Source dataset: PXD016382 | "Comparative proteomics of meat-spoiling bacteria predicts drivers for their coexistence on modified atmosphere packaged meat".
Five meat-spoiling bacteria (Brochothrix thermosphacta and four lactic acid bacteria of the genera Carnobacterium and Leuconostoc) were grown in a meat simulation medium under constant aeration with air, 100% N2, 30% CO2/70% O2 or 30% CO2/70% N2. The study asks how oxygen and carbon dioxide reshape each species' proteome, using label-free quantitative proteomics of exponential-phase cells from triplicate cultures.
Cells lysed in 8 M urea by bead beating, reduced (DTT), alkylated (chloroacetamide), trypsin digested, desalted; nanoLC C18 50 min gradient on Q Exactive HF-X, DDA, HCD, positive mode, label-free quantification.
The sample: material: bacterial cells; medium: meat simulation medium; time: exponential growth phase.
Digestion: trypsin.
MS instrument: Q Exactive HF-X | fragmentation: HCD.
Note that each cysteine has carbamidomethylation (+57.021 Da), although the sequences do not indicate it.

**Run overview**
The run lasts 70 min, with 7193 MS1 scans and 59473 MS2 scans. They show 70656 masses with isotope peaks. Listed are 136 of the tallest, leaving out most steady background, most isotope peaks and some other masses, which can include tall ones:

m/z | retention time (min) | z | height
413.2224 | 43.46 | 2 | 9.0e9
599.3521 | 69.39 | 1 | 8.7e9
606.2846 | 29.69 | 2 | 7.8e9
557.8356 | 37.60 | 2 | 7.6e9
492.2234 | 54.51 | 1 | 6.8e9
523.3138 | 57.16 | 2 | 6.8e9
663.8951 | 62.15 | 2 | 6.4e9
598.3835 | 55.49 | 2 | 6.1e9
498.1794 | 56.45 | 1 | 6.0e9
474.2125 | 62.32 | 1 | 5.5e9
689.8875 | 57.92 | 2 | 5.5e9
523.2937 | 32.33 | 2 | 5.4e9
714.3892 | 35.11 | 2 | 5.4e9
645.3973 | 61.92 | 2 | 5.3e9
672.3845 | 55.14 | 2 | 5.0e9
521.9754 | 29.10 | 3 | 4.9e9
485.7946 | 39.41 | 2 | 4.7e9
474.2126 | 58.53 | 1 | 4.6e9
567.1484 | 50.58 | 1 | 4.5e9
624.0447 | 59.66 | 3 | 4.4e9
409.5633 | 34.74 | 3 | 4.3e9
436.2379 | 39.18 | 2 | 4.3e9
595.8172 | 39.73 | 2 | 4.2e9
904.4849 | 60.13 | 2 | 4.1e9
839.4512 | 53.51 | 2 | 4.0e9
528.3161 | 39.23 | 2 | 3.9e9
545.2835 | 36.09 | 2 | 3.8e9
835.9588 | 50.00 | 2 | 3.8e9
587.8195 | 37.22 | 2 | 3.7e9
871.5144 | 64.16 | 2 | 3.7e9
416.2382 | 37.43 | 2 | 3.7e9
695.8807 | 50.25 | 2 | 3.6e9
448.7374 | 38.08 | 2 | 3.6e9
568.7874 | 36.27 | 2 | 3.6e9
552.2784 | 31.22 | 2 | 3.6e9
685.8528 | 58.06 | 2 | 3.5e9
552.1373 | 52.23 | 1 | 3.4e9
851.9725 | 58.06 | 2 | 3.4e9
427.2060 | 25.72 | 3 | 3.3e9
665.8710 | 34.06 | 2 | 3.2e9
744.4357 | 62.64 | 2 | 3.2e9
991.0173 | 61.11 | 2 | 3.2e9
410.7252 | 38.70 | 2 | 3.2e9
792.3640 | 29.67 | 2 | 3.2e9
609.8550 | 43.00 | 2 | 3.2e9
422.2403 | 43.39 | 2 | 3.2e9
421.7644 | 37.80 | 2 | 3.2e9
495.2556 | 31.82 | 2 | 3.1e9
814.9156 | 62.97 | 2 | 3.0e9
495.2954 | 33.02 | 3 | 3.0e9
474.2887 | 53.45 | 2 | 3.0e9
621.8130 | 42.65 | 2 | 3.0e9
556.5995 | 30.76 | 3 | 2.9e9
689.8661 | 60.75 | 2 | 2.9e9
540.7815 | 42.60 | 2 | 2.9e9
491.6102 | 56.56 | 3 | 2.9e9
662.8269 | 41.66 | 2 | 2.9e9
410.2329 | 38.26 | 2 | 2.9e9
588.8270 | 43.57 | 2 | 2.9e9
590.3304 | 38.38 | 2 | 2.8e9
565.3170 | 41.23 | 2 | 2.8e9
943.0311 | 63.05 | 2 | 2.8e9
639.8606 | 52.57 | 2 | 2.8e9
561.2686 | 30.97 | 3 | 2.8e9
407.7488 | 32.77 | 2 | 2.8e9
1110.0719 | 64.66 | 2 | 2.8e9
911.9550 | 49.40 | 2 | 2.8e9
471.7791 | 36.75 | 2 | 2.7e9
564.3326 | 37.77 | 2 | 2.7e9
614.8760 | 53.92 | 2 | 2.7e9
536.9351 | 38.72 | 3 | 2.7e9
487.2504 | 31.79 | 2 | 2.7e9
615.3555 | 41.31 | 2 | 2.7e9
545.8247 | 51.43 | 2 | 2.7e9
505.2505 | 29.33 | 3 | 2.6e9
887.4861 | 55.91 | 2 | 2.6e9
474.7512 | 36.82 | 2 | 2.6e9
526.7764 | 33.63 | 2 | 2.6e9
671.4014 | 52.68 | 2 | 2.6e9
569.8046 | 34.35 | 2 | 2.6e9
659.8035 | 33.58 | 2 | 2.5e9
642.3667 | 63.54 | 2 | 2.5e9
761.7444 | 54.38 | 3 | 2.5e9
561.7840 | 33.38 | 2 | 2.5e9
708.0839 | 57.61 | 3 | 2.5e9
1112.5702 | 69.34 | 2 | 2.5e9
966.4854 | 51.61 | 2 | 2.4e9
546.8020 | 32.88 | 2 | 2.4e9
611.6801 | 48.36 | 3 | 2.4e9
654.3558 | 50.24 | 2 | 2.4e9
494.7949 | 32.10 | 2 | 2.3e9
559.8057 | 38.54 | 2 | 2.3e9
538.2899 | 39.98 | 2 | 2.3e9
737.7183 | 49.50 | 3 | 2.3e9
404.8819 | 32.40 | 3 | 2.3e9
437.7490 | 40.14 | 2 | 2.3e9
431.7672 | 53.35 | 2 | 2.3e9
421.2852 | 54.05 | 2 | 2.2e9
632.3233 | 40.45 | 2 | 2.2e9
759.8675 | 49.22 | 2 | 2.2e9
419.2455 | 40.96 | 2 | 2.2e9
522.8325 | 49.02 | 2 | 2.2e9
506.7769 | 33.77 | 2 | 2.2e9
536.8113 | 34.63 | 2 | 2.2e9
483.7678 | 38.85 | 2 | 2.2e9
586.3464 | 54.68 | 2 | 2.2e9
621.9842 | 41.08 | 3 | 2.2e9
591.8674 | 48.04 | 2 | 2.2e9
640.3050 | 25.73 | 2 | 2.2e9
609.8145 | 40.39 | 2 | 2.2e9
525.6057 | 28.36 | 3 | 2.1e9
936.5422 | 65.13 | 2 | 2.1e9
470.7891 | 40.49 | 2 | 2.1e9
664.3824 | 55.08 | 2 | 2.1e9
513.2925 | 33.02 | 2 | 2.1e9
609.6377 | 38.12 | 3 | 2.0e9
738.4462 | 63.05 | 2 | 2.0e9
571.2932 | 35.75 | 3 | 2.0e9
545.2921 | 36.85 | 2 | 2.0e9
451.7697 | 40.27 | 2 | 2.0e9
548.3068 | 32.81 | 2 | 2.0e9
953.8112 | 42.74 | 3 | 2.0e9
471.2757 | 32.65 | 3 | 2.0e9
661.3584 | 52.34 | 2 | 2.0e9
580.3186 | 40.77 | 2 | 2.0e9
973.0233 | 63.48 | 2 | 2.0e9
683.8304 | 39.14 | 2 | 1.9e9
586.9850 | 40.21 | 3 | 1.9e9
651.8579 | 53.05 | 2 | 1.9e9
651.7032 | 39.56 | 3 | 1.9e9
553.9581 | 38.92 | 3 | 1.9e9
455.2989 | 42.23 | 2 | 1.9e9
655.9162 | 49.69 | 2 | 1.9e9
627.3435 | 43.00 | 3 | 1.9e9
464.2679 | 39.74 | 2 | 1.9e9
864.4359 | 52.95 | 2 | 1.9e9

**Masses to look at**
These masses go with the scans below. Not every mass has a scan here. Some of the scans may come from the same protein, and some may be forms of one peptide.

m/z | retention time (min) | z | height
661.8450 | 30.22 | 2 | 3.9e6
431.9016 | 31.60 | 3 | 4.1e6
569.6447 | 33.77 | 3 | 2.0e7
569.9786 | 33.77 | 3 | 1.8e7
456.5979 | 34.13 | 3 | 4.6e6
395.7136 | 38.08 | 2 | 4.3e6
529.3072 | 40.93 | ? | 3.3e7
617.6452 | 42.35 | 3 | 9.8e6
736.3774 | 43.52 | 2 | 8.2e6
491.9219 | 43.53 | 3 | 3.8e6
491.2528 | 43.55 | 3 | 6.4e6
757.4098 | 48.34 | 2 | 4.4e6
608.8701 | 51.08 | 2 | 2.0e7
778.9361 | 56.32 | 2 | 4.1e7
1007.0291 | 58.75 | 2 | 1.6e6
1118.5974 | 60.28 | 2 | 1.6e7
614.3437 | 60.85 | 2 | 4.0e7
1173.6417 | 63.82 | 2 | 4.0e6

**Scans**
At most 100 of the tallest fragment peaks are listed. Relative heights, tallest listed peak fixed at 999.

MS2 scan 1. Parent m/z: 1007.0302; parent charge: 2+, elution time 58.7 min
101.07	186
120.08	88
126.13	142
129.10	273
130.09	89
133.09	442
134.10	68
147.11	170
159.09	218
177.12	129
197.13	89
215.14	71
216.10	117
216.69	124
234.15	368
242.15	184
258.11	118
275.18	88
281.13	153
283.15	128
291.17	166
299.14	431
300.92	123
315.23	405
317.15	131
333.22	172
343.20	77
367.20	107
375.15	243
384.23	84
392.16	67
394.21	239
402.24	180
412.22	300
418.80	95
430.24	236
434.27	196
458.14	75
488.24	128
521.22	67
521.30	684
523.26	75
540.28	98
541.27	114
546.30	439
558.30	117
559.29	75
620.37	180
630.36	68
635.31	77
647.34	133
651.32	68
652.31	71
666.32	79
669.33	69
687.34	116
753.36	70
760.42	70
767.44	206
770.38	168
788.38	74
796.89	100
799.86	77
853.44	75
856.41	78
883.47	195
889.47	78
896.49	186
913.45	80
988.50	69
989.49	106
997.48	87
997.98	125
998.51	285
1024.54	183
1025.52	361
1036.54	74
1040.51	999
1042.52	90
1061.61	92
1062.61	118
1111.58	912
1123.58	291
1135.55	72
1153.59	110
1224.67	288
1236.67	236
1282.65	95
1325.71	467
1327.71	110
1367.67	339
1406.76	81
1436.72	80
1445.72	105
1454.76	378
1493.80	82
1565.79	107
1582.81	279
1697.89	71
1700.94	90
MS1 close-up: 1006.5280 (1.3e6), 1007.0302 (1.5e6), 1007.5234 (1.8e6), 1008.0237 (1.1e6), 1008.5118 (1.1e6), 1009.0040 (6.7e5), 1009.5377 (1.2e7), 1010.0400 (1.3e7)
Annotated peaks:
| m/z | ion |
|---|---|
| 147.11 | y1 |
| 234.15 | y2 |
| 333.22 | y3 |
| 434.27 | y4 |
| 521.30 | y5 |
| 620.37 | y6 |
| 767.44 | y7 |
| 896.49 | y8 |
| 1024.54 | y9 |
| 1111.58 | y10 |
| 1224.67 | y11 |
| 1325.71 | y12 |
| 1454.76 | y13 |
| 1582.81 | y14 |
| 216.10 | b3 |
| 317.15 | b4 |
| 430.24 | b5 |
| 558.30 | b6 |
| 687.34 | b7 |
| 788.38 | b8 |
| 988.50 | b10 |
| 129.10 | y1-H2O |
| 130.09 | y1-NH3 |
| 1565.79 | y14-NH3 |
| 299.14 | b4-H2O |
| 412.22 | b5-H2O |
| 540.28 | b6-H2O |
| 541.27 | b6-NH3 |
| 669.33 | b7-H2O |
| 770.38 | b8-H2O |
| 883.47 | b9-H2O |
| 101.07 | a2 |
| 402.24 | a5 |
| 197.13 | internal-TL-H2O |
| 215.14 | internal-TL |
| 242.15 | internal-LQ |
| 258.11 | internal-QE |
| 343.20 | internal-TLQ |
| 120.08 | F immonium |
Best match: GASTLQETISQEFVSTVSK isolated at M+1
Reliability: confident, 99%
From: YhgE/Pip domain-containing protein (MX635_01575, A0AAW8RBW9)

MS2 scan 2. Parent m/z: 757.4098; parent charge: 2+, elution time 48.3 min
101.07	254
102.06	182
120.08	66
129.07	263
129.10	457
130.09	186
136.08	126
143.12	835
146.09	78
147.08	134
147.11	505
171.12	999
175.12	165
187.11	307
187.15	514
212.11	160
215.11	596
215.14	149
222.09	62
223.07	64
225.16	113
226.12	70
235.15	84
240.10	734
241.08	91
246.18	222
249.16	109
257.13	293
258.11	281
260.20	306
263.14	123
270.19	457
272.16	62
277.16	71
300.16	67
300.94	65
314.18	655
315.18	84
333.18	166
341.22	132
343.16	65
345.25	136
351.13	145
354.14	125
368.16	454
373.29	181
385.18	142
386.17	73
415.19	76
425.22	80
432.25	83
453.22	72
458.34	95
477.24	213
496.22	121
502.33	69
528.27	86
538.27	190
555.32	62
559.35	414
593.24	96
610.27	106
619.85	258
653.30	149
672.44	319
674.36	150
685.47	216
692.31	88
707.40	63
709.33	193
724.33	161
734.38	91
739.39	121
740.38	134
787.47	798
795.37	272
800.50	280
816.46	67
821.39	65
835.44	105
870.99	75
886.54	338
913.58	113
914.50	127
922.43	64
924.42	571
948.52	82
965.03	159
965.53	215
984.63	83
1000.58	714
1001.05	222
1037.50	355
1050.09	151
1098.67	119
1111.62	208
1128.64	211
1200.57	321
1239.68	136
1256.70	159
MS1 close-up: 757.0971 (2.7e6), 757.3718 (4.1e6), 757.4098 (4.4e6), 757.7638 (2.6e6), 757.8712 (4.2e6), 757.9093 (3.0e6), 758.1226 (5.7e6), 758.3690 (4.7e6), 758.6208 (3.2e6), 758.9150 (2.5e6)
Annotated peaks:
| m/z | ion |
|---|---|
| 147.11 | y1 |
| 260.20 | y2 |
| 373.29 | y3 |
| 502.33 | y4 |
| 559.35 | y5 |
| 672.44 | y6 |
| 787.47 | y7 |
| 886.54 | y8 |
| 1000.58 | y9 |
| 1128.64 | y10 |
| 1256.70 | y11 |
| 258.11 | b2 |
| 386.17 | b3 |
| 129.10 | y1-H2O |
| 130.09 | y1-NH3 |
| 1111.62 | y10-NH3 |
| 1239.68 | y11-NH3 |
| 619.85 | y11-H2O++ |
| 240.10 | b2-H2O |
| 241.08 | b2-NH3 |
| 368.16 | b3-H2O |
| 496.22 | b4-H2O |
| 610.27 | b5-H2O |
| 709.33 | b6-H2O |
| 102.06 | a1 |
| 300.16 | internal-LGE |
| 415.19 | internal-DLGE |
| 101.07 | Q immonium |
Best match: EQQQNVDLGEIIK
Reliability: confident, 99%
From: YhgE/Pip domain-containing protein (MX635_01575, A0AAW8RBW9)
Another precursor seems to contribute: AVVATSAEEANKNAIDGGILVVK/3 at m/z 757.10, with b2 171.12, y2 246.18, b3 270.19, b4 341.22, y3 345.25, y4 458.34, y7 685.47, y8 800.50, y9 913.58, y10 984.63, y11 1098.67

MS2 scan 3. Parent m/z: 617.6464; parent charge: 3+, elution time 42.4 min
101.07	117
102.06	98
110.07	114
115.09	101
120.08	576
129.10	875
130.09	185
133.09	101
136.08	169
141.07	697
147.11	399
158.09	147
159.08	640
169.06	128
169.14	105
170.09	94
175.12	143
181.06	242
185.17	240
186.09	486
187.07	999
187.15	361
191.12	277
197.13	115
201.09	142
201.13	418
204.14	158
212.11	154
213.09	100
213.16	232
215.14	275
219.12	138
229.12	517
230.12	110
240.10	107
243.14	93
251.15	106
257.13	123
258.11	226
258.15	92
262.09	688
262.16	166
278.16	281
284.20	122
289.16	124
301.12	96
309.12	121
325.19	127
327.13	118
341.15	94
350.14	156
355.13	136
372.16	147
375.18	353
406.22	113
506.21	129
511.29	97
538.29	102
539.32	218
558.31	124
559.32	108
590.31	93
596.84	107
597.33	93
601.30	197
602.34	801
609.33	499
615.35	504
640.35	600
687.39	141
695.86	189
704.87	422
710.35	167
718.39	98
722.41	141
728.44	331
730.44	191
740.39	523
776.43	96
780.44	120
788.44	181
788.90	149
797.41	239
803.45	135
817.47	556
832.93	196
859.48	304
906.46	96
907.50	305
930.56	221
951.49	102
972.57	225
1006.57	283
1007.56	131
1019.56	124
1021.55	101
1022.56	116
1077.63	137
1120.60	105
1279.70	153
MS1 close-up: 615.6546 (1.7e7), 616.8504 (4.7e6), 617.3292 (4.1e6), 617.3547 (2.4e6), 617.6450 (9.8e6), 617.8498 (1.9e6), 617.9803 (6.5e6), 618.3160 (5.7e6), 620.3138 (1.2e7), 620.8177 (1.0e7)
Annotated peaks:
| m/z | ion |
|---|---|
| 147.11 | y1 |
| 278.16 | y2 |
| 406.22 | y3 |
| 602.34 | y5 |
| 730.44 | y6 |
| 817.47 | y7 |
| 930.56 | y8 |
| 1077.63 | y9 |
| 539.32 | y9++ |
| 596.84 | y10++ |
| 1279.70 | y11 |
| 640.35 | y11++ |
| 704.87 | y12++ |
| 740.39 | y13++ |
| 797.41 | y14++ |
| 832.93 | y15++ |
| 187.07 | b2 |
| 258.11 | b3 |
| 372.16 | b4 |
| 129.10 | y1-H2O |
| 130.09 | y1-NH3 |
| 695.86 | y12-H2O++ |
| 788.90 | y14-NH3++ |
| 169.06 | b2-H2O |
| 240.10 | b3-H2O |
| 355.13 | b4-NH3 |
| 159.08 | a2 |
| 230.12 | a3 |
| 257.13 | internal-ANA |
| 301.12 | internal-DAN |
| 325.19 | internal-PVQ |
| 350.14 | internal-SDF |
| 101.07 | Q immonium |
| 102.06 | E immonium |
| 120.08 | F immonium |
Best match: ADANAESDFLSKPVQMK
Reliability: confident, 99%
From: YhgE/Pip domain-containing protein (MX635_01575, A0AAW8RBW9)

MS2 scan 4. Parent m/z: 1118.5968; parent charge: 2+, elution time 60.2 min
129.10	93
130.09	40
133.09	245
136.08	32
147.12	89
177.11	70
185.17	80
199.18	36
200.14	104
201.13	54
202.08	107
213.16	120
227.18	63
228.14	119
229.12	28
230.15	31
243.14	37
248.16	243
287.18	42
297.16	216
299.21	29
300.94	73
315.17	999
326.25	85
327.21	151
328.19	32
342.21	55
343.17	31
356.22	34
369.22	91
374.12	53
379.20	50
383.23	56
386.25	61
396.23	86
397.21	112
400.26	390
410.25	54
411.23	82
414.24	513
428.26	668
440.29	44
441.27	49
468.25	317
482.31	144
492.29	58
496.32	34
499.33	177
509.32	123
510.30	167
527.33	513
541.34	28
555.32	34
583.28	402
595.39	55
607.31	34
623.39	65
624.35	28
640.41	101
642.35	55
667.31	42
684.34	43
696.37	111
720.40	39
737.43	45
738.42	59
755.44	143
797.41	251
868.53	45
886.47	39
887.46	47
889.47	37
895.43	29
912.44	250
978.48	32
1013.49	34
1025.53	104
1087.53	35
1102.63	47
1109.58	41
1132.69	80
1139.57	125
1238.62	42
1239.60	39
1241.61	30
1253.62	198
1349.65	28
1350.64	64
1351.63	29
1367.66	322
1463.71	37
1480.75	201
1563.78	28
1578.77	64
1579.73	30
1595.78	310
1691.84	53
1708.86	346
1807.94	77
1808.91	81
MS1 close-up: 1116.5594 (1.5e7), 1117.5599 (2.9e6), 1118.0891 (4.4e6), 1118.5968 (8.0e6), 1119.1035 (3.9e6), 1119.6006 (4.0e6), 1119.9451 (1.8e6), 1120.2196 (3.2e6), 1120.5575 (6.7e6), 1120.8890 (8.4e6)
Annotated peaks:
| m/z | ion |
|---|---|
| 147.12 | y1 |
| 248.16 | y2 |
| 411.23 | y3 |
| 468.25 | y4 |
| 583.28 | y5 |
| 696.37 | y6 |
| 797.41 | y7 |
| 912.44 | y8 |
| 1025.53 | y9 |
| 1139.57 | y10 |
| 1253.62 | y11 |
| 1367.66 | y12 |
| 684.34 | y12++ |
| 1480.75 | y13 |
| 1595.78 | y14 |
| 1708.86 | y15 |
| 1807.94 | y16 |
| 201.13 | b2 |
| 315.17 | b3 |
| 428.26 | b4 |
| 527.33 | b5 |
| 640.41 | b6 |
| 755.44 | b7 |
| 868.53 | b8 |
| 129.10 | y1-H2O |
| 130.09 | y1-NH3 |
| 230.15 | y2-H2O |
| 1349.65 | y12-H2O |
| 1350.64 | y12-NH3 |
| 1463.71 | y13-NH3 |
| 1691.84 | y15-NH3 |
| 297.16 | b3-H2O |
| 410.25 | b4-H2O |
| 509.32 | b5-H2O |
| 510.30 | b5-NH3 |
| 623.39 | b6-NH3 |
| 737.43 | b7-H2O |
| 738.42 | b7-NH3 |
| 287.18 | a3 |
| 400.26 | a4 |
| 499.33 | a5 |
| 1109.58 | parent-NH3++ |
| 185.17 | internal-LV-CO |
| 200.14 | internal-NL-CO |
| 202.08 | internal-SN |
| 213.16 | internal-LV |
| 228.14 | internal-NL |
| 229.12 | internal-LD |
| 326.25 | internal-LVL |
| 327.21 | internal-NLV |
| 328.19 | internal-VLD |
| 342.21 | internal-LDL |
| 343.17 | internal-DLN |
| 414.24 | internal-SNLV |
| 440.29 | internal-NLVL |
| 136.08 | Y immonium |
Best match: ISNLVLDLNNNLDTIDGYTK isolated at M+1
Reliability: confident, 99%
From: YhgE/Pip domain-containing protein (MX635_01575, A0AAW8RBW9)

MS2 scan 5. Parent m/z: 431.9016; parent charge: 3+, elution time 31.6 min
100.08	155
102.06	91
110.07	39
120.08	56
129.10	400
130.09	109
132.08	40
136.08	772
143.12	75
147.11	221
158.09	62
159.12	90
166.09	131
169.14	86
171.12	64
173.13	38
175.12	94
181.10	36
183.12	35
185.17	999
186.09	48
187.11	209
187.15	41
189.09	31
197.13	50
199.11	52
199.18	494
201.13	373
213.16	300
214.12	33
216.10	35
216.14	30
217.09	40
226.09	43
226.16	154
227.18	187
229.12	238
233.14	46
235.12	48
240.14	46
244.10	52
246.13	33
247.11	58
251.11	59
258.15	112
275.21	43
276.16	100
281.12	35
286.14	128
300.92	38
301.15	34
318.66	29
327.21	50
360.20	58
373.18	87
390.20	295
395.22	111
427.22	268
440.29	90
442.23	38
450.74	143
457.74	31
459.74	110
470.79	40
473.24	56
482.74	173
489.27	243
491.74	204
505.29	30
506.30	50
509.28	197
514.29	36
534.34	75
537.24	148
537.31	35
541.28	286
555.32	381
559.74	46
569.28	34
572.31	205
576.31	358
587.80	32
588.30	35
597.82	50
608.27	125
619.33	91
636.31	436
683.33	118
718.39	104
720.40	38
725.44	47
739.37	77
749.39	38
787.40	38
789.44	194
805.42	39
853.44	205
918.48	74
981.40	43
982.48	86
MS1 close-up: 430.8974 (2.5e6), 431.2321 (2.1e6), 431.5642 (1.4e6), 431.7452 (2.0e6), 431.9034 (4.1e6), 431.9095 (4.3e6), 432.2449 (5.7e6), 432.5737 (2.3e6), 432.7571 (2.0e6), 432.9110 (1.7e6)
Annotated peaks:
| m/z | ion |
|---|---|
| 147.11 | y1 |
| 276.16 | y2 |
| 390.20 | y3 |
| 489.27 | y4 |
| 576.31 | y5 |
| 739.37 | y6 |
| 226.16 | b2 |
| 327.21 | b3 |
| 440.29 | b4 |
| 555.32 | b5 |
| 718.39 | b6 |
| 805.42 | b7 |
| 129.10 | y1-H2O |
| 130.09 | y1-NH3 |
| 258.15 | y2-H2O |
| 373.18 | y3-NH3 |
| 537.31 | b5-H2O |
| 787.40 | b7-H2O |
| 301.15 | internal-SVN |
| 427.22 | internal-PTID |
| 102.06 | E immonium |
| 136.08 | Y immonium |
Best match: KPTIDYSVNEK
Reliability: confident, 99%
From: YhgE/Pip domain-containing protein (MX635_01575, A0AAW8RBW9)

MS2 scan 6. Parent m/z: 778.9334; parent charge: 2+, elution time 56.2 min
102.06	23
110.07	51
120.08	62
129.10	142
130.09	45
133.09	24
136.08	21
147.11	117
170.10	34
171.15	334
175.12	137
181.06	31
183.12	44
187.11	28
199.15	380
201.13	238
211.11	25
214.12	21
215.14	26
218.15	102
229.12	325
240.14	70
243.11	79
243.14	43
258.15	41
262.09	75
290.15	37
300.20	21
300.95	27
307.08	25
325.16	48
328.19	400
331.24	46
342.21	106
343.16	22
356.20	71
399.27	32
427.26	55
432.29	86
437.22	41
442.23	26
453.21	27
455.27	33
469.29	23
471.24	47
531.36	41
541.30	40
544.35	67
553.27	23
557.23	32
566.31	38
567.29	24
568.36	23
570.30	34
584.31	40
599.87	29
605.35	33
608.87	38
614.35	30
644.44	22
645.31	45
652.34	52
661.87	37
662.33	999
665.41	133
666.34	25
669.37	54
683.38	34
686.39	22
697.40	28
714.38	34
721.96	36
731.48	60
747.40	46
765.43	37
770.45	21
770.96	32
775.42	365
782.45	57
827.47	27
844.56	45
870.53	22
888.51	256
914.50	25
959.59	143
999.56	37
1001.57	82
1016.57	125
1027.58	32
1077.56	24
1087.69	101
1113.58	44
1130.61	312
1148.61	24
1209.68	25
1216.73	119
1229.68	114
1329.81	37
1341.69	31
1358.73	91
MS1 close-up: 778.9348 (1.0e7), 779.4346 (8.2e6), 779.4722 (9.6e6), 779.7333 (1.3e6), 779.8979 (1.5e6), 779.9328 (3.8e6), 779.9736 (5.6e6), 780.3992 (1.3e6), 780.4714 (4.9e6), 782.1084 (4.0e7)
Annotated peaks:
| m/z | ion |
|---|---|
| 175.12 | y1 |
| 290.15 | y2 |
| 437.22 | y3 |
| 662.33 | y5 |
| 775.42 | y6 |
| 888.51 | y7 |
| 1016.57 | y8 |
| 1130.61 | y9 |
| 1229.68 | y10 |
| 1358.73 | y11 |
| 199.15 | b2 |
| 328.19 | b3 |
| 427.26 | b4 |
| 541.30 | b5 |
| 669.37 | b6 |
| 782.45 | b7 |
| 645.31 | y5-NH3 |
| 1113.58 | y9-NH3 |
| 1341.69 | y11-NH3 |
| 652.34 | b6-NH3 |
| 765.43 | b7-NH3 |
| 171.15 | a2 |
| 300.20 | a3 |
| 399.27 | a4 |
| 214.12 | internal-VN |
| 243.11 | internal-NQ |
| 325.16 | internal-EVN-H2O |
| 343.16 | internal-EVN |
| 356.20 | internal-NQL |
| 455.27 | internal-VNQL |
| 102.06 | E immonium |
| 120.08 | F immonium |
Best match: VVEVNQLLPQFDR
Reliability: confident, 99%
From: YhgE/Pip domain-containing protein (MX635_01575, A0AAW8RBW9)
Another precursor seems to contribute: DIIEKDLSIVTLAK/2 at m/z 779.47, with y1 147.11, y2 218.15, b2 229.12, y3 331.24, y4 432.29, y5 531.36, y6 644.44, b6 714.38, y7 731.48, b7 827.47, y8 844.56, b8 914.50, y9 959.59, b9 1027.58, y10 1087.69, y11 1216.73, y12 1329.81

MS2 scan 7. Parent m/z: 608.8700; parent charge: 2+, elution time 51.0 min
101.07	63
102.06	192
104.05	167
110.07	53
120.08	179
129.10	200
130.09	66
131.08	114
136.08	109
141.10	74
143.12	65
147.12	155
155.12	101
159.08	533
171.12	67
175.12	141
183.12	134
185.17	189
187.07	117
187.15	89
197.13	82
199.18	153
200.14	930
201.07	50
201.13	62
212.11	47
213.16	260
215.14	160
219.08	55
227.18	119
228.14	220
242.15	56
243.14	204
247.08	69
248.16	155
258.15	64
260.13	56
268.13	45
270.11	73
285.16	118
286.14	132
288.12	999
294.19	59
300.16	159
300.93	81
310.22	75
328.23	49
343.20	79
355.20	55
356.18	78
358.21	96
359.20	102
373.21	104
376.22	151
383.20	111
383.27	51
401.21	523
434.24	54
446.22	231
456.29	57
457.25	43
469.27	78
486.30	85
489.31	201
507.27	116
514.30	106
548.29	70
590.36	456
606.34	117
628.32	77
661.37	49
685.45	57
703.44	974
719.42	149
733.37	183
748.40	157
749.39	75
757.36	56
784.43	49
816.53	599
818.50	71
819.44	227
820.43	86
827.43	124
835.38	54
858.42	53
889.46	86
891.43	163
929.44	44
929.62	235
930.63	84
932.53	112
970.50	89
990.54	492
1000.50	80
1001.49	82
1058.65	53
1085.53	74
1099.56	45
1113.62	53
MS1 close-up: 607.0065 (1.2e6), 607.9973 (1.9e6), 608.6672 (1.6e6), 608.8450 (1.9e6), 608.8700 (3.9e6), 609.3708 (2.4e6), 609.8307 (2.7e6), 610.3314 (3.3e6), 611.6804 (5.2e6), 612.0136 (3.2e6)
Annotated peaks:
| m/z | ion |
|---|---|
| 147.12 | y1 |
| 248.16 | y2 |
| 376.22 | y3 |
| 489.31 | y4 |
| 590.36 | y5 |
| 703.44 | y6 |
| 816.53 | y7 |
| 929.62 | y8 |
| 1058.65 | y9 |
| 159.08 | b2 |
| 288.12 | b3 |
| 401.21 | b4 |
| 514.30 | b5 |
| 129.10 | y1-H2O |
| 130.09 | y1-NH3 |
| 358.21 | y3-H2O |
| 359.20 | y3-NH3 |
| 270.11 | b3-H2O |
| 383.20 | b4-H2O |
| 131.08 | a2 |
| 260.13 | a3 |
| 373.21 | a4 |
| 486.30 | a5 |
| 300.16 | internal-GEL |
| 310.22 | internal-ILT-H2O |
| 328.23 | internal-ILT |
| 343.20 | internal-TLQ |
| 456.29 | internal-LTLQ |
| 101.07 | Q immonium |
| 102.06 | E immonium |
Best match: TGELILTLQTK
Reliability: confident, 99%
From: YhgE/Pip domain-containing protein (MX635_01575, A0AAW8RBW9)

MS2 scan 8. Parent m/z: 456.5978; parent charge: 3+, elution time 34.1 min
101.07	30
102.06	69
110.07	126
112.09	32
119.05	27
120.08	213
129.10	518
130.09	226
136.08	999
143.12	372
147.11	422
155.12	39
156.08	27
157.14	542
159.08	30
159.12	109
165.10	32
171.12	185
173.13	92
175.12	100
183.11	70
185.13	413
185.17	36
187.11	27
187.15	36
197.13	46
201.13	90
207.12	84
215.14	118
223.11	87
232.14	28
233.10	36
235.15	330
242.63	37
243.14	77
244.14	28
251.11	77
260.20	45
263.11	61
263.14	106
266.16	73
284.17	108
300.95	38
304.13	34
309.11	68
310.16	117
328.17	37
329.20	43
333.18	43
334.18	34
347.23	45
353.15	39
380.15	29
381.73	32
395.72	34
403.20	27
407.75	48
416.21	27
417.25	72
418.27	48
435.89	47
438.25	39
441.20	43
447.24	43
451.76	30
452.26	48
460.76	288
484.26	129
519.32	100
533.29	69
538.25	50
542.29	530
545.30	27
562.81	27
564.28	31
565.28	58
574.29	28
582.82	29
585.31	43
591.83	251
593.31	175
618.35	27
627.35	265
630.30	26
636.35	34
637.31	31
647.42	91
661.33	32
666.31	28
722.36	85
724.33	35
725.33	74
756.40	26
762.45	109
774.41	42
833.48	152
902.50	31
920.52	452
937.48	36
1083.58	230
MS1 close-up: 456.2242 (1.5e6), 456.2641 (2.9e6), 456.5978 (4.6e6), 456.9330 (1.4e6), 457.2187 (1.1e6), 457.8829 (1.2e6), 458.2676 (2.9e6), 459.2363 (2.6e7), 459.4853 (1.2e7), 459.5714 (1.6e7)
Annotated peaks:
| m/z | ion |
|---|---|
| 147.11 | y1 |
| 260.20 | y2 |
| 347.23 | y3 |
| 418.27 | y4 |
| 519.32 | y5 |
| 647.42 | y6 |
| 762.45 | y7 |
| 381.73 | y7++ |
| 833.48 | y8 |
| 417.25 | y8++ |
| 920.52 | y9 |
| 460.76 | y9++ |
| 1083.58 | y10 |
| 542.29 | y10++ |
| 591.83 | y11++ |
| 627.35 | y12++ |
| 185.13 | b2 |
| 129.10 | y1-H2O |
| 130.09 | y1-NH3 |
| 201.13 | y4-NH3++ |
| 902.50 | y9-H2O |
| 451.76 | y9-H2O++ |
| 533.29 | y10-H2O++ |
| 582.82 | y11-H2O++ |
| 157.14 | a2 |
| 143.12 | internal-AV-CO |
| 159.08 | internal-SA |
| 171.12 | internal-AV |
| 223.11 | internal-YS-CO |
| 233.10 | internal-YS-H2O |
| 235.15 | internal-VY-CO |
| 251.11 | internal-YS |
| 263.14 | internal-VY |
| 334.18 | internal-AVY |
| 136.08 | Y immonium |
| 452.26 | y9-H2O++ 13C |
Best match: IAVYSADKTASIK isolated at M+1
Reliability: confident, 99%
From: YhgE/Pip domain-containing protein (MX635_01575, A0AAW8RBW9)

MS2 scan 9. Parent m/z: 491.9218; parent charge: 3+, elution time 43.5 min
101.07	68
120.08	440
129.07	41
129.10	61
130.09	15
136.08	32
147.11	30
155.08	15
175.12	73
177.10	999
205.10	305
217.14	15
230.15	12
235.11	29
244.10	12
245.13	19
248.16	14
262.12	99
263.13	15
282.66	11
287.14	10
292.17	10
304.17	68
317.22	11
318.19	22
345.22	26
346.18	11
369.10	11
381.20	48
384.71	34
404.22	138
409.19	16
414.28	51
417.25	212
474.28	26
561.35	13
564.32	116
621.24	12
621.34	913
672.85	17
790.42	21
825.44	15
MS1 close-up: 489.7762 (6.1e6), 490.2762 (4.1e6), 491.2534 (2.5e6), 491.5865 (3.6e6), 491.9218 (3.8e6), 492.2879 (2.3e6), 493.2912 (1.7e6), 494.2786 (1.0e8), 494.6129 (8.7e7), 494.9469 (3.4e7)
Annotated peaks:
| m/z | ion |
|---|---|
| 147.11 | y1 |
| 317.22 | y3 |
| 414.28 | y4 |
| 561.35 | y5 |
| 790.42 | y7 |
| 129.07 | b2 |
| 244.10 | b3 |
| 129.10 | y1-H2O |
| 130.09 | y1-NH3 |
| 101.07 | a2 |
| 120.08 | F immonium |
| 136.08 | Y immonium |
Best match: GADFYKNDFPGIK isolated at M+2
Reliability: probable, 95%
From: YhgE/Pip domain-containing protein (MX635_01575, A0AAW8RBW9)

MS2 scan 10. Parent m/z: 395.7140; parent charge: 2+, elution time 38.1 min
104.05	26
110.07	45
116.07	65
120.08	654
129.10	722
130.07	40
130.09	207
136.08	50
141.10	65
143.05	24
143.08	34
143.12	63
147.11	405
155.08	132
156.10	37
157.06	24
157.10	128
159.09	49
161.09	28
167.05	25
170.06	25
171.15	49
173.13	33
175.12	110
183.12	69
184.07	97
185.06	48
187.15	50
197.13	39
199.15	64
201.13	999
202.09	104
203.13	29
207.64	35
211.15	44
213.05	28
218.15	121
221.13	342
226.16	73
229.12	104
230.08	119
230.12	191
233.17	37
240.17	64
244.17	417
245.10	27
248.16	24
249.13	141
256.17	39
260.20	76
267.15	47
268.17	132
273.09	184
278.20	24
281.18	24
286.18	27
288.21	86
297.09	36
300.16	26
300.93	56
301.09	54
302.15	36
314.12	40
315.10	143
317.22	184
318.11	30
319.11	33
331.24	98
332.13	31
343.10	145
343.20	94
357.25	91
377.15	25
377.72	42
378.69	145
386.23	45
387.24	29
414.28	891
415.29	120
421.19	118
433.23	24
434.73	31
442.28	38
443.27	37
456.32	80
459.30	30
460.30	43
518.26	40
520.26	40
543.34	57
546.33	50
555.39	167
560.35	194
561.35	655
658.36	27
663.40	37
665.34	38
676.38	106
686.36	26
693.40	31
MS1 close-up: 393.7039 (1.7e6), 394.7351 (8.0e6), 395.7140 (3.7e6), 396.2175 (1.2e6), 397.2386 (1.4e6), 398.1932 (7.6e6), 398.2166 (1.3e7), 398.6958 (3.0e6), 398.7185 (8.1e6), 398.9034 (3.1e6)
Annotated peaks:
| m/z | ion |
|---|---|
| 147.11 | y1 |
| 260.20 | y2 |
| 317.22 | y3 |
| 414.28 | y4 |
| 207.64 | y4++ |
| 561.35 | y5 |
| 281.18 | y5++ |
| 676.38 | y6 |
| 230.08 | b2 |
| 377.15 | b3 |
| 129.10 | y1-H2O |
| 130.09 | y1-NH3 |
| 658.36 | y6-H2O |
| 213.05 | b2-NH3 |
| 202.09 | a2 |
| 268.17 | internal-PGI |
| 302.15 | internal-FPG |
| 120.08 | F immonium |
Best match: NDFPGIK
Reliability: confident, 99%
From: YhgE/Pip domain-containing protein (MX635_01575, A0AAW8RBW9)

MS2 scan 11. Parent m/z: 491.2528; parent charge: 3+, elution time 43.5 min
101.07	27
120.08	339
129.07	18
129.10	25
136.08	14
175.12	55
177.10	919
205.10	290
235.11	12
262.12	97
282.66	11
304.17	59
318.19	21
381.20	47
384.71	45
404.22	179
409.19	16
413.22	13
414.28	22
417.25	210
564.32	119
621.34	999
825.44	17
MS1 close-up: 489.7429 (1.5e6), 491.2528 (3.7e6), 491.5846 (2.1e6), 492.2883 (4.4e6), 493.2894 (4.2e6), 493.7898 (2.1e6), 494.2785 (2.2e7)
Annotated peaks:
| m/z | ion |
|---|---|
| 414.28 | y4 |
| 129.07 | b2 |
| 101.07 | a2 |
| 120.08 | F immonium |
| 136.08 | Y immonium |
Best match: GADFYKNDFPGIK
Reliability: possible, 60%
From: YhgE/Pip domain-containing protein (MX635_01575, A0AAW8RBW9), if the peptide is right

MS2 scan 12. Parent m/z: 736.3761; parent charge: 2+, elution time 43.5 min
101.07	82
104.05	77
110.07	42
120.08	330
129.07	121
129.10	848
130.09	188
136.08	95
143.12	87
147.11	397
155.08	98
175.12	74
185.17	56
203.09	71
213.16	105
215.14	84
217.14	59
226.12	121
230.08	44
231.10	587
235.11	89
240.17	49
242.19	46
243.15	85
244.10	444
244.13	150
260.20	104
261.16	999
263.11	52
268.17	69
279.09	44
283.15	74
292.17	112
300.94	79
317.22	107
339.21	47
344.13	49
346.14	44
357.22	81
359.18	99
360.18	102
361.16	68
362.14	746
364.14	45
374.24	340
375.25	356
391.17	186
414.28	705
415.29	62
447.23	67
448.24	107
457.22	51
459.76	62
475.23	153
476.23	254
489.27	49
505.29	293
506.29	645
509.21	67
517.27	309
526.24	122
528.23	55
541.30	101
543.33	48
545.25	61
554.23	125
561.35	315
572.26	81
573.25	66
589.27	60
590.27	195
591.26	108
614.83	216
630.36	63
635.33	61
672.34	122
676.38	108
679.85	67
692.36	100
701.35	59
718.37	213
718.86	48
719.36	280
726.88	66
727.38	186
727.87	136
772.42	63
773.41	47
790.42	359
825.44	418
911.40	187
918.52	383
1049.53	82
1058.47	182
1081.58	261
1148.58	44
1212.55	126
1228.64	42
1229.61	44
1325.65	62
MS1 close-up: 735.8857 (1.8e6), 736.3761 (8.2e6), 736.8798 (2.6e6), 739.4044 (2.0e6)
Relative to scan 10, this peptide measures about 681.32 Da heavier. Recurring here: scan 10's y1, y2, y3, y4, y5 and y6. Moved by the same mass: that scan's b2 to 911.40 (b8 here), b3 to 1058.47 (b9 here).
Annotated peaks:
| m/z | ion |
|---|---|
| 147.11 | y1 |
| 260.20 | y2 |
| 317.22 | y3 |
| 414.28 | y4 |
| 561.35 | y5 |
| 676.38 | y6 |
| 790.42 | y7 |
| 918.52 | y8 |
| 459.76 | y8++ |
| 1081.58 | y9 |
| 541.30 | y9++ |
| 614.83 | y10++ |
| 672.34 | y11++ |
| 129.07 | b2 |
| 244.10 | b3 |
| 391.17 | b4 |
| 554.23 | b5 |
| 911.40 | b8 |
| 1058.47 | b9 |
| 1212.55 | b11 |
| 129.10 | y1-H2O |
| 130.09 | y1-NH3 |
| 242.19 | y2-H2O |
| 101.07 | a2 |
| 526.24 | a5 |
| 727.38 | parent-H2O++ |
| 727.87 | parent-NH3++ |
| 268.17 | internal-PGI |
| 120.08 | F immonium |
| 136.08 | Y immonium |
Best match: GADFYKNDFPGIK
Reliability: confident, 99%
From: YhgE/Pip domain-containing protein (MX635_01575, A0AAW8RBW9)

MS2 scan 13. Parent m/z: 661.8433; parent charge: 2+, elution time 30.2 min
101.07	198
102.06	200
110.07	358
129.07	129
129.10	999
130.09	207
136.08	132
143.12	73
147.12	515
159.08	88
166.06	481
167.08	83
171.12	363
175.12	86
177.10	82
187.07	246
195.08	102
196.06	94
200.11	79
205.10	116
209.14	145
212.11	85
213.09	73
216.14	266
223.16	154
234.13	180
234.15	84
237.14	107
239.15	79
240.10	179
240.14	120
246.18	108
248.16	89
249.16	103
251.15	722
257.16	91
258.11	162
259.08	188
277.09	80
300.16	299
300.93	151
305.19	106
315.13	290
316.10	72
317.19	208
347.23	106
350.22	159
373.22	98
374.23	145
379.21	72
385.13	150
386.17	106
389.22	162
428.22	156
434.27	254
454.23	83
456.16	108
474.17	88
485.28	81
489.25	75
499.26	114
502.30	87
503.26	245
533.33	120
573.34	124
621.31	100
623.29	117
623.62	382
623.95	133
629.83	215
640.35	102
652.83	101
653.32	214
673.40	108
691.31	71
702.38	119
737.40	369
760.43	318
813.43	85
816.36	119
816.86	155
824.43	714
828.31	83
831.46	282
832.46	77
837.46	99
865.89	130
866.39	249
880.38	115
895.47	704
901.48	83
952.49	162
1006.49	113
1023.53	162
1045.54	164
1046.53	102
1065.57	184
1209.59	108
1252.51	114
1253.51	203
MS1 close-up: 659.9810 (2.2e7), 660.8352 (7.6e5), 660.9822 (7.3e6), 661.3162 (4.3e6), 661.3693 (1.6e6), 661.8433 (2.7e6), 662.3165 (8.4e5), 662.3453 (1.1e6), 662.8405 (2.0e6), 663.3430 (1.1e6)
Annotated peaks:
| m/z | ion |
|---|---|
| 147.12 | y1 |
| 246.18 | y2 |
| 347.23 | y3 |
| 434.27 | y4 |
| 533.33 | y5 |
| 737.40 | y7 |
| 824.43 | y8 |
| 895.47 | y9 |
| 1023.53 | y10 |
| 1209.59 | y12 |
| 171.12 | b2 |
| 300.16 | b3 |
| 428.22 | b4 |
| 499.26 | b5 |
| 129.10 | y1-H2O |
| 130.09 | y1-NH3 |
| 673.40 | y7-CH4SO |
| 760.43 | y8-CH4SO |
| 831.46 | y9-CH4SO |
| 1006.49 | y10-NH3 |
| 503.26 | y10-H2O++ |
| 143.12 | a2 |
| 652.83 | parent-H2O++ |
| 315.13 | internal-GEQ |
| 386.17 | internal-GEQA |
| 101.07 | Q immonium |
| 102.06 | E immonium |
Best match: LGEQASGM(+15.99)VSTVK
Reliability: confident, 99%
From: YhgE/Pip domain-containing protein (MX635_01575, A0AAW8RBW9)

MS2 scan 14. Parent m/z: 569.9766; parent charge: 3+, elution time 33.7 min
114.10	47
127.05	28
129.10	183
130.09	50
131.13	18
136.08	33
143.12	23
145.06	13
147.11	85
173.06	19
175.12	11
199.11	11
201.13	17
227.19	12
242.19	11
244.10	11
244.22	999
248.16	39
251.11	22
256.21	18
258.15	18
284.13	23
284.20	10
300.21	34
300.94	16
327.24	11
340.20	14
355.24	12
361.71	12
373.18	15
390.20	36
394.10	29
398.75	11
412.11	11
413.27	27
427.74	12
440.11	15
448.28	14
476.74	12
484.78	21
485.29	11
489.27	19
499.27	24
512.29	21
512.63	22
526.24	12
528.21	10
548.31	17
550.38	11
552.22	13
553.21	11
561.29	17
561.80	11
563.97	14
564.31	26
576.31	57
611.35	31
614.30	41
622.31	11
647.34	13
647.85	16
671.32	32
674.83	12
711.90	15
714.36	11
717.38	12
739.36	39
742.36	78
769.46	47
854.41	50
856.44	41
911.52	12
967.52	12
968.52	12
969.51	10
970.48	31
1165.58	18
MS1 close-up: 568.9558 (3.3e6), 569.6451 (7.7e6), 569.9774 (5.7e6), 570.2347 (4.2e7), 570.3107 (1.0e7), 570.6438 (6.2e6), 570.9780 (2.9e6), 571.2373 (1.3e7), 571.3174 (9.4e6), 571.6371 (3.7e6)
Annotated peaks:
| m/z | ion |
|---|---|
| 147.11 | y1 |
| 390.20 | y3 |
| 489.27 | y4 |
| 576.31 | y5 |
| 739.36 | y6 |
| 854.41 | y7 |
| 1165.58 | y10 |
| 647.34 | y11++ |
| 512.29 | y13+++ |
| 173.06 | b2 |
| 484.78 | b9++ |
| 129.10 | y1-H2O |
| 130.09 | y1-NH3 |
| 373.18 | y3-NH3 |
| 199.11 | b4-NH3++ |
| 361.71 | b7-H2O++ |
| 145.06 | a2 |
| 258.15 | a3 |
| 563.97 | parent-NH3+++ |
| 136.08 | Y immonium |
| 512.63 | y13+++ 13C |
| 564.31 | parent-NH3+++ 13C |
| 647.85 | y11++ 13C |
Best match: GDIKKPTIDYSVNEK isolated at M+1
Reliability: confident, 99%
From: YhgE/Pip domain-containing protein (MX635_01575, A0AAW8RBW9)

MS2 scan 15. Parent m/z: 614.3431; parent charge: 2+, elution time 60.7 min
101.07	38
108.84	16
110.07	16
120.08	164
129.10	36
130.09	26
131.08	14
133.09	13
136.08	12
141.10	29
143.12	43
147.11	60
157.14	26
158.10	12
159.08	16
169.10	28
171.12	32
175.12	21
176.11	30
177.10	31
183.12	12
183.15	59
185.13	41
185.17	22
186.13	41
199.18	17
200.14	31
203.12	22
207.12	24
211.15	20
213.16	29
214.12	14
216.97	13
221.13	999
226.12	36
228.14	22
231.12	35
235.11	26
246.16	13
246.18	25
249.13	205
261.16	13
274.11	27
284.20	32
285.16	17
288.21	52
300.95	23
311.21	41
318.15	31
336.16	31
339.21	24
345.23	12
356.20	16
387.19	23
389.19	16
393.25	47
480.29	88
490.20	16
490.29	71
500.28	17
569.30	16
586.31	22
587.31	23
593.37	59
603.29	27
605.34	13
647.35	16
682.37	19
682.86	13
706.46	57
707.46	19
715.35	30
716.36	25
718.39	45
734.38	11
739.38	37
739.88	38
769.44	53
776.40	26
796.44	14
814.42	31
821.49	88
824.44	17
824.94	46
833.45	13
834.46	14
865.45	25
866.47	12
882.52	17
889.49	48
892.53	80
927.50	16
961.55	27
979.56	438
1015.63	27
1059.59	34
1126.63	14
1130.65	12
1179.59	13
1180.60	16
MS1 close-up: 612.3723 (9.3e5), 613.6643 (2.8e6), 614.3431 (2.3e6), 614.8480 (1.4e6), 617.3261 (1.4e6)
Annotated peaks:
| m/z | ion |
|---|---|
| 147.11 | y1 |
| 246.18 | y2 |
| 393.25 | y3 |
| 480.29 | y4 |
| 593.37 | y5 |
| 706.46 | y6 |
| 821.49 | y7 |
| 892.53 | y8 |
| 979.56 | y9 |
| 1126.63 | y10 |
| 249.13 | b2 |
| 336.16 | b3 |
| 129.10 | y1-H2O |
| 130.09 | y1-NH3 |
| 961.55 | y9-H2O |
| 231.12 | b2-H2O |
| 318.15 | b3-H2O |
| 389.19 | b4-H2O |
| 221.13 | a2 |
| 605.34 | parent-H2O++ |
| 131.08 | internal-SA-CO |
| 159.08 | internal-SA |
| 207.12 | internal-FS-CO |
| 235.11 | internal-FS |
| 274.11 | internal-SAD |
| 387.19 | internal-SADL |
| 120.08 | F immonium |
Best match: TFSADLLSFVK
Reliability: confident, 99%
From: YhgE/Pip domain-containing protein (MX635_01575, A0AAW8RBW9)

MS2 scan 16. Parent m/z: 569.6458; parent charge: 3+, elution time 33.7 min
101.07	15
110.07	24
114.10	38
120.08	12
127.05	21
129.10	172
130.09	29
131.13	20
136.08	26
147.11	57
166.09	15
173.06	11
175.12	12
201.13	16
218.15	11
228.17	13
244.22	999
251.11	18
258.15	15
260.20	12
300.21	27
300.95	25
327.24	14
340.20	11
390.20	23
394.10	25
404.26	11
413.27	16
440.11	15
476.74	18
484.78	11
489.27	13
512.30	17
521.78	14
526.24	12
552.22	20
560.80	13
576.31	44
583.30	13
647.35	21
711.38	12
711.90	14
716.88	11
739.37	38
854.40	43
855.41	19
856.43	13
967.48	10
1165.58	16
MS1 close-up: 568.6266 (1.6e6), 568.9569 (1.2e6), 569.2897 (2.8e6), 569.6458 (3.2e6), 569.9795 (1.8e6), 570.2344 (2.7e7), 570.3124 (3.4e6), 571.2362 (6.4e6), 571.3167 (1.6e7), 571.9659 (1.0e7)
Compared with scan 5, this peptide measures about 413.23 Da heavier. The peaks in common include that scan's y1, y3, y4, y5 and y6.
Annotated peaks:
| m/z | ion |
|---|---|
| 147.11 | y1 |
| 390.20 | y3 |
| 489.27 | y4 |
| 576.31 | y5 |
| 739.37 | y6 |
| 854.40 | y7 |
| 967.48 | y8 |
| 1165.58 | y10 |
| 583.30 | y10++ |
| 647.35 | y11++ |
| 512.30 | y13+++ |
| 173.06 | b2 |
| 484.78 | b9++ |
| 129.10 | y1-H2O |
| 130.09 | y1-NH3 |
| 258.15 | a3 |
| 136.08 | Y immonium |
Best match: GDIKKPTIDYSVNEK
Reliability: confident, 99%
From: YhgE/Pip domain-containing protein (MX635_01575, A0AAW8RBW9)

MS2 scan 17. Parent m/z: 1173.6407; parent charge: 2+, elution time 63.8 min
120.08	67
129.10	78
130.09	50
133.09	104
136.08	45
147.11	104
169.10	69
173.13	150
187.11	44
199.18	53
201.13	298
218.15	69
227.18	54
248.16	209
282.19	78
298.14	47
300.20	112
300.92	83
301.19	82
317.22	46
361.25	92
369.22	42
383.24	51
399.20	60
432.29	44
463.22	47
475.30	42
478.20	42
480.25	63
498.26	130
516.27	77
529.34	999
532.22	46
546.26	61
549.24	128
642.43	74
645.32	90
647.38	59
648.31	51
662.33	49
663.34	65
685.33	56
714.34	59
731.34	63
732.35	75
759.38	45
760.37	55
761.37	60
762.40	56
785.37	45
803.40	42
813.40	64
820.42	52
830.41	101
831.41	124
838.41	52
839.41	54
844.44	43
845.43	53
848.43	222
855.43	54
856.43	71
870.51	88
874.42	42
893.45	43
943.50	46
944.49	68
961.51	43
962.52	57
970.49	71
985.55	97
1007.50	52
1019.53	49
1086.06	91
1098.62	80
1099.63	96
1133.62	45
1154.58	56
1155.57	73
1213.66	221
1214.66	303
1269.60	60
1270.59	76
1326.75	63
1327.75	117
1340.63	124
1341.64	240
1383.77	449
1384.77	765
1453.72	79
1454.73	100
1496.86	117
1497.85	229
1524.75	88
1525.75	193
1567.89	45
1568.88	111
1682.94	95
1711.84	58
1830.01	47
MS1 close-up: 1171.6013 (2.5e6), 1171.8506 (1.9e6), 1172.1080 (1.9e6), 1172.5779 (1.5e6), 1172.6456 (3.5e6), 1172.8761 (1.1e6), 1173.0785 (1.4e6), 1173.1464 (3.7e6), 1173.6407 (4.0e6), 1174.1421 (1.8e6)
Annotated peaks:
| m/z | ion |
|---|---|
| 147.11 | y1 |
| 248.16 | y2 |
| 361.25 | y3 |
| 432.29 | y4 |
| 529.34 | y5 |
| 642.43 | y6 |
| 870.51 | y8 |
| 985.55 | y9 |
| 1213.66 | y11 |
| 1326.75 | y12 |
| 1383.77 | y13 |
| 1496.86 | y14 |
| 1567.89 | y15 |
| 201.13 | b2 |
| 300.20 | b3 |
| 516.27 | b5 |
| 663.34 | b6 |
| 848.43 | b8 |
| 961.51 | b9 |
| 129.10 | y1-H2O |
| 130.09 | y1-NH3 |
| 282.19 | b3-H2O |
| 369.22 | b4-H2O |
| 498.26 | b5-H2O |
| 759.38 | b7-H2O |
| 830.41 | b8-H2O |
| 943.50 | b9-H2O |
| 944.49 | b9-NH3 |
| 173.13 | a2 |
| 169.10 | internal-PA |
| 187.11 | internal-VS |
| 383.24 | internal-PAIT |
| 463.22 | internal-VSEF |
| 478.20 | internal-SEFN |
| 120.08 | F immonium |
| 831.41 | b8-H2O 13C |
| 962.52 | b9 13C |
| 1214.66 | y11 13C |
| 1327.75 | y12 13C |
| 1384.77 | y13 13C |
| 1497.85 | y14 13C |
| 1568.88 | y15 13C |
Best match: TVVSEFNAIGIDLDNNLPAITK isolated at M+2
Reliability: confident, 99%
From: YhgE/Pip domain-containing protein (MX635_01575, A0AAW8RBW9)

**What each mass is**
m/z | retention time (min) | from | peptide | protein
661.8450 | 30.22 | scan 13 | LGEQASGM(+15.99)VSTVK | YhgE/Pip domain-containing protein (A0AAW8RBW9)
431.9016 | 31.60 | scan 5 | KPTIDYSVNEK | YhgE/Pip domain-containing protein (A0AAW8RBW9)
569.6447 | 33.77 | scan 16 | GDIKKPTIDYSVNEK | YhgE/Pip domain-containing protein (A0AAW8RBW9)
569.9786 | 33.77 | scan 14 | GDIKKPTIDYSVNEK isolated at M+1 | YhgE/Pip domain-containing protein (A0AAW8RBW9)
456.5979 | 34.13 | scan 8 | IAVYSADKTASIK isolated at M+1 | YhgE/Pip domain-containing protein (A0AAW8RBW9)
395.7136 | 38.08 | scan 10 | NDFPGIK | YhgE/Pip domain-containing protein (A0AAW8RBW9)
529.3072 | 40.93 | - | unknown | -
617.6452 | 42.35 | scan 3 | ADANAESDFLSKPVQMK | YhgE/Pip domain-containing protein (A0AAW8RBW9)
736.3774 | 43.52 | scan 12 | GADFYKNDFPGIK | YhgE/Pip domain-containing protein (A0AAW8RBW9)
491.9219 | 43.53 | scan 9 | GADFYKNDFPGIK isolated at M+2 | YhgE/Pip domain-containing protein (A0AAW8RBW9)
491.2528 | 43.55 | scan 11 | GADFYKNDFPGIK (uncertain) | YhgE/Pip domain-containing protein (A0AAW8RBW9), if the peptide is right
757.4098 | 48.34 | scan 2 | EQQQNVDLGEIIK | YhgE/Pip domain-containing protein (A0AAW8RBW9)
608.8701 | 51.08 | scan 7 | TGELILTLQTK | YhgE/Pip domain-containing protein (A0AAW8RBW9)
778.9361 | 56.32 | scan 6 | VVEVNQLLPQFDR | YhgE/Pip domain-containing protein (A0AAW8RBW9)
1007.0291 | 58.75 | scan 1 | GASTLQETISQEFVSTVSK isolated at M+1 | YhgE/Pip domain-containing protein (A0AAW8RBW9)
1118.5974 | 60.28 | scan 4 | ISNLVLDLNNNLDTIDGYTK isolated at M+1 | YhgE/Pip domain-containing protein (A0AAW8RBW9)
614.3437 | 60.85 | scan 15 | TFSADLLSFVK | YhgE/Pip domain-containing protein (A0AAW8RBW9)
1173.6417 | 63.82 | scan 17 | TVVSEFNAIGIDLDNNLPAITK isolated at M+2 | YhgE/Pip domain-containing protein (A0AAW8RBW9)

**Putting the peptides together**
- Scans 1, 2, 3, 4, 5, 6, 7, 8, 9, 10, 12, 13, 14, 15, 16 and 17: 14 peptides of YhgE/Pip domain-containing protein (MX635_01575, A0AAW8RBW9). These scans cover residues 58-70, 119-144, 156-216, 252-275, 327-339, 578-590, 656-668 and 672-688 of its 903 residues. Scan 11 may belong here too.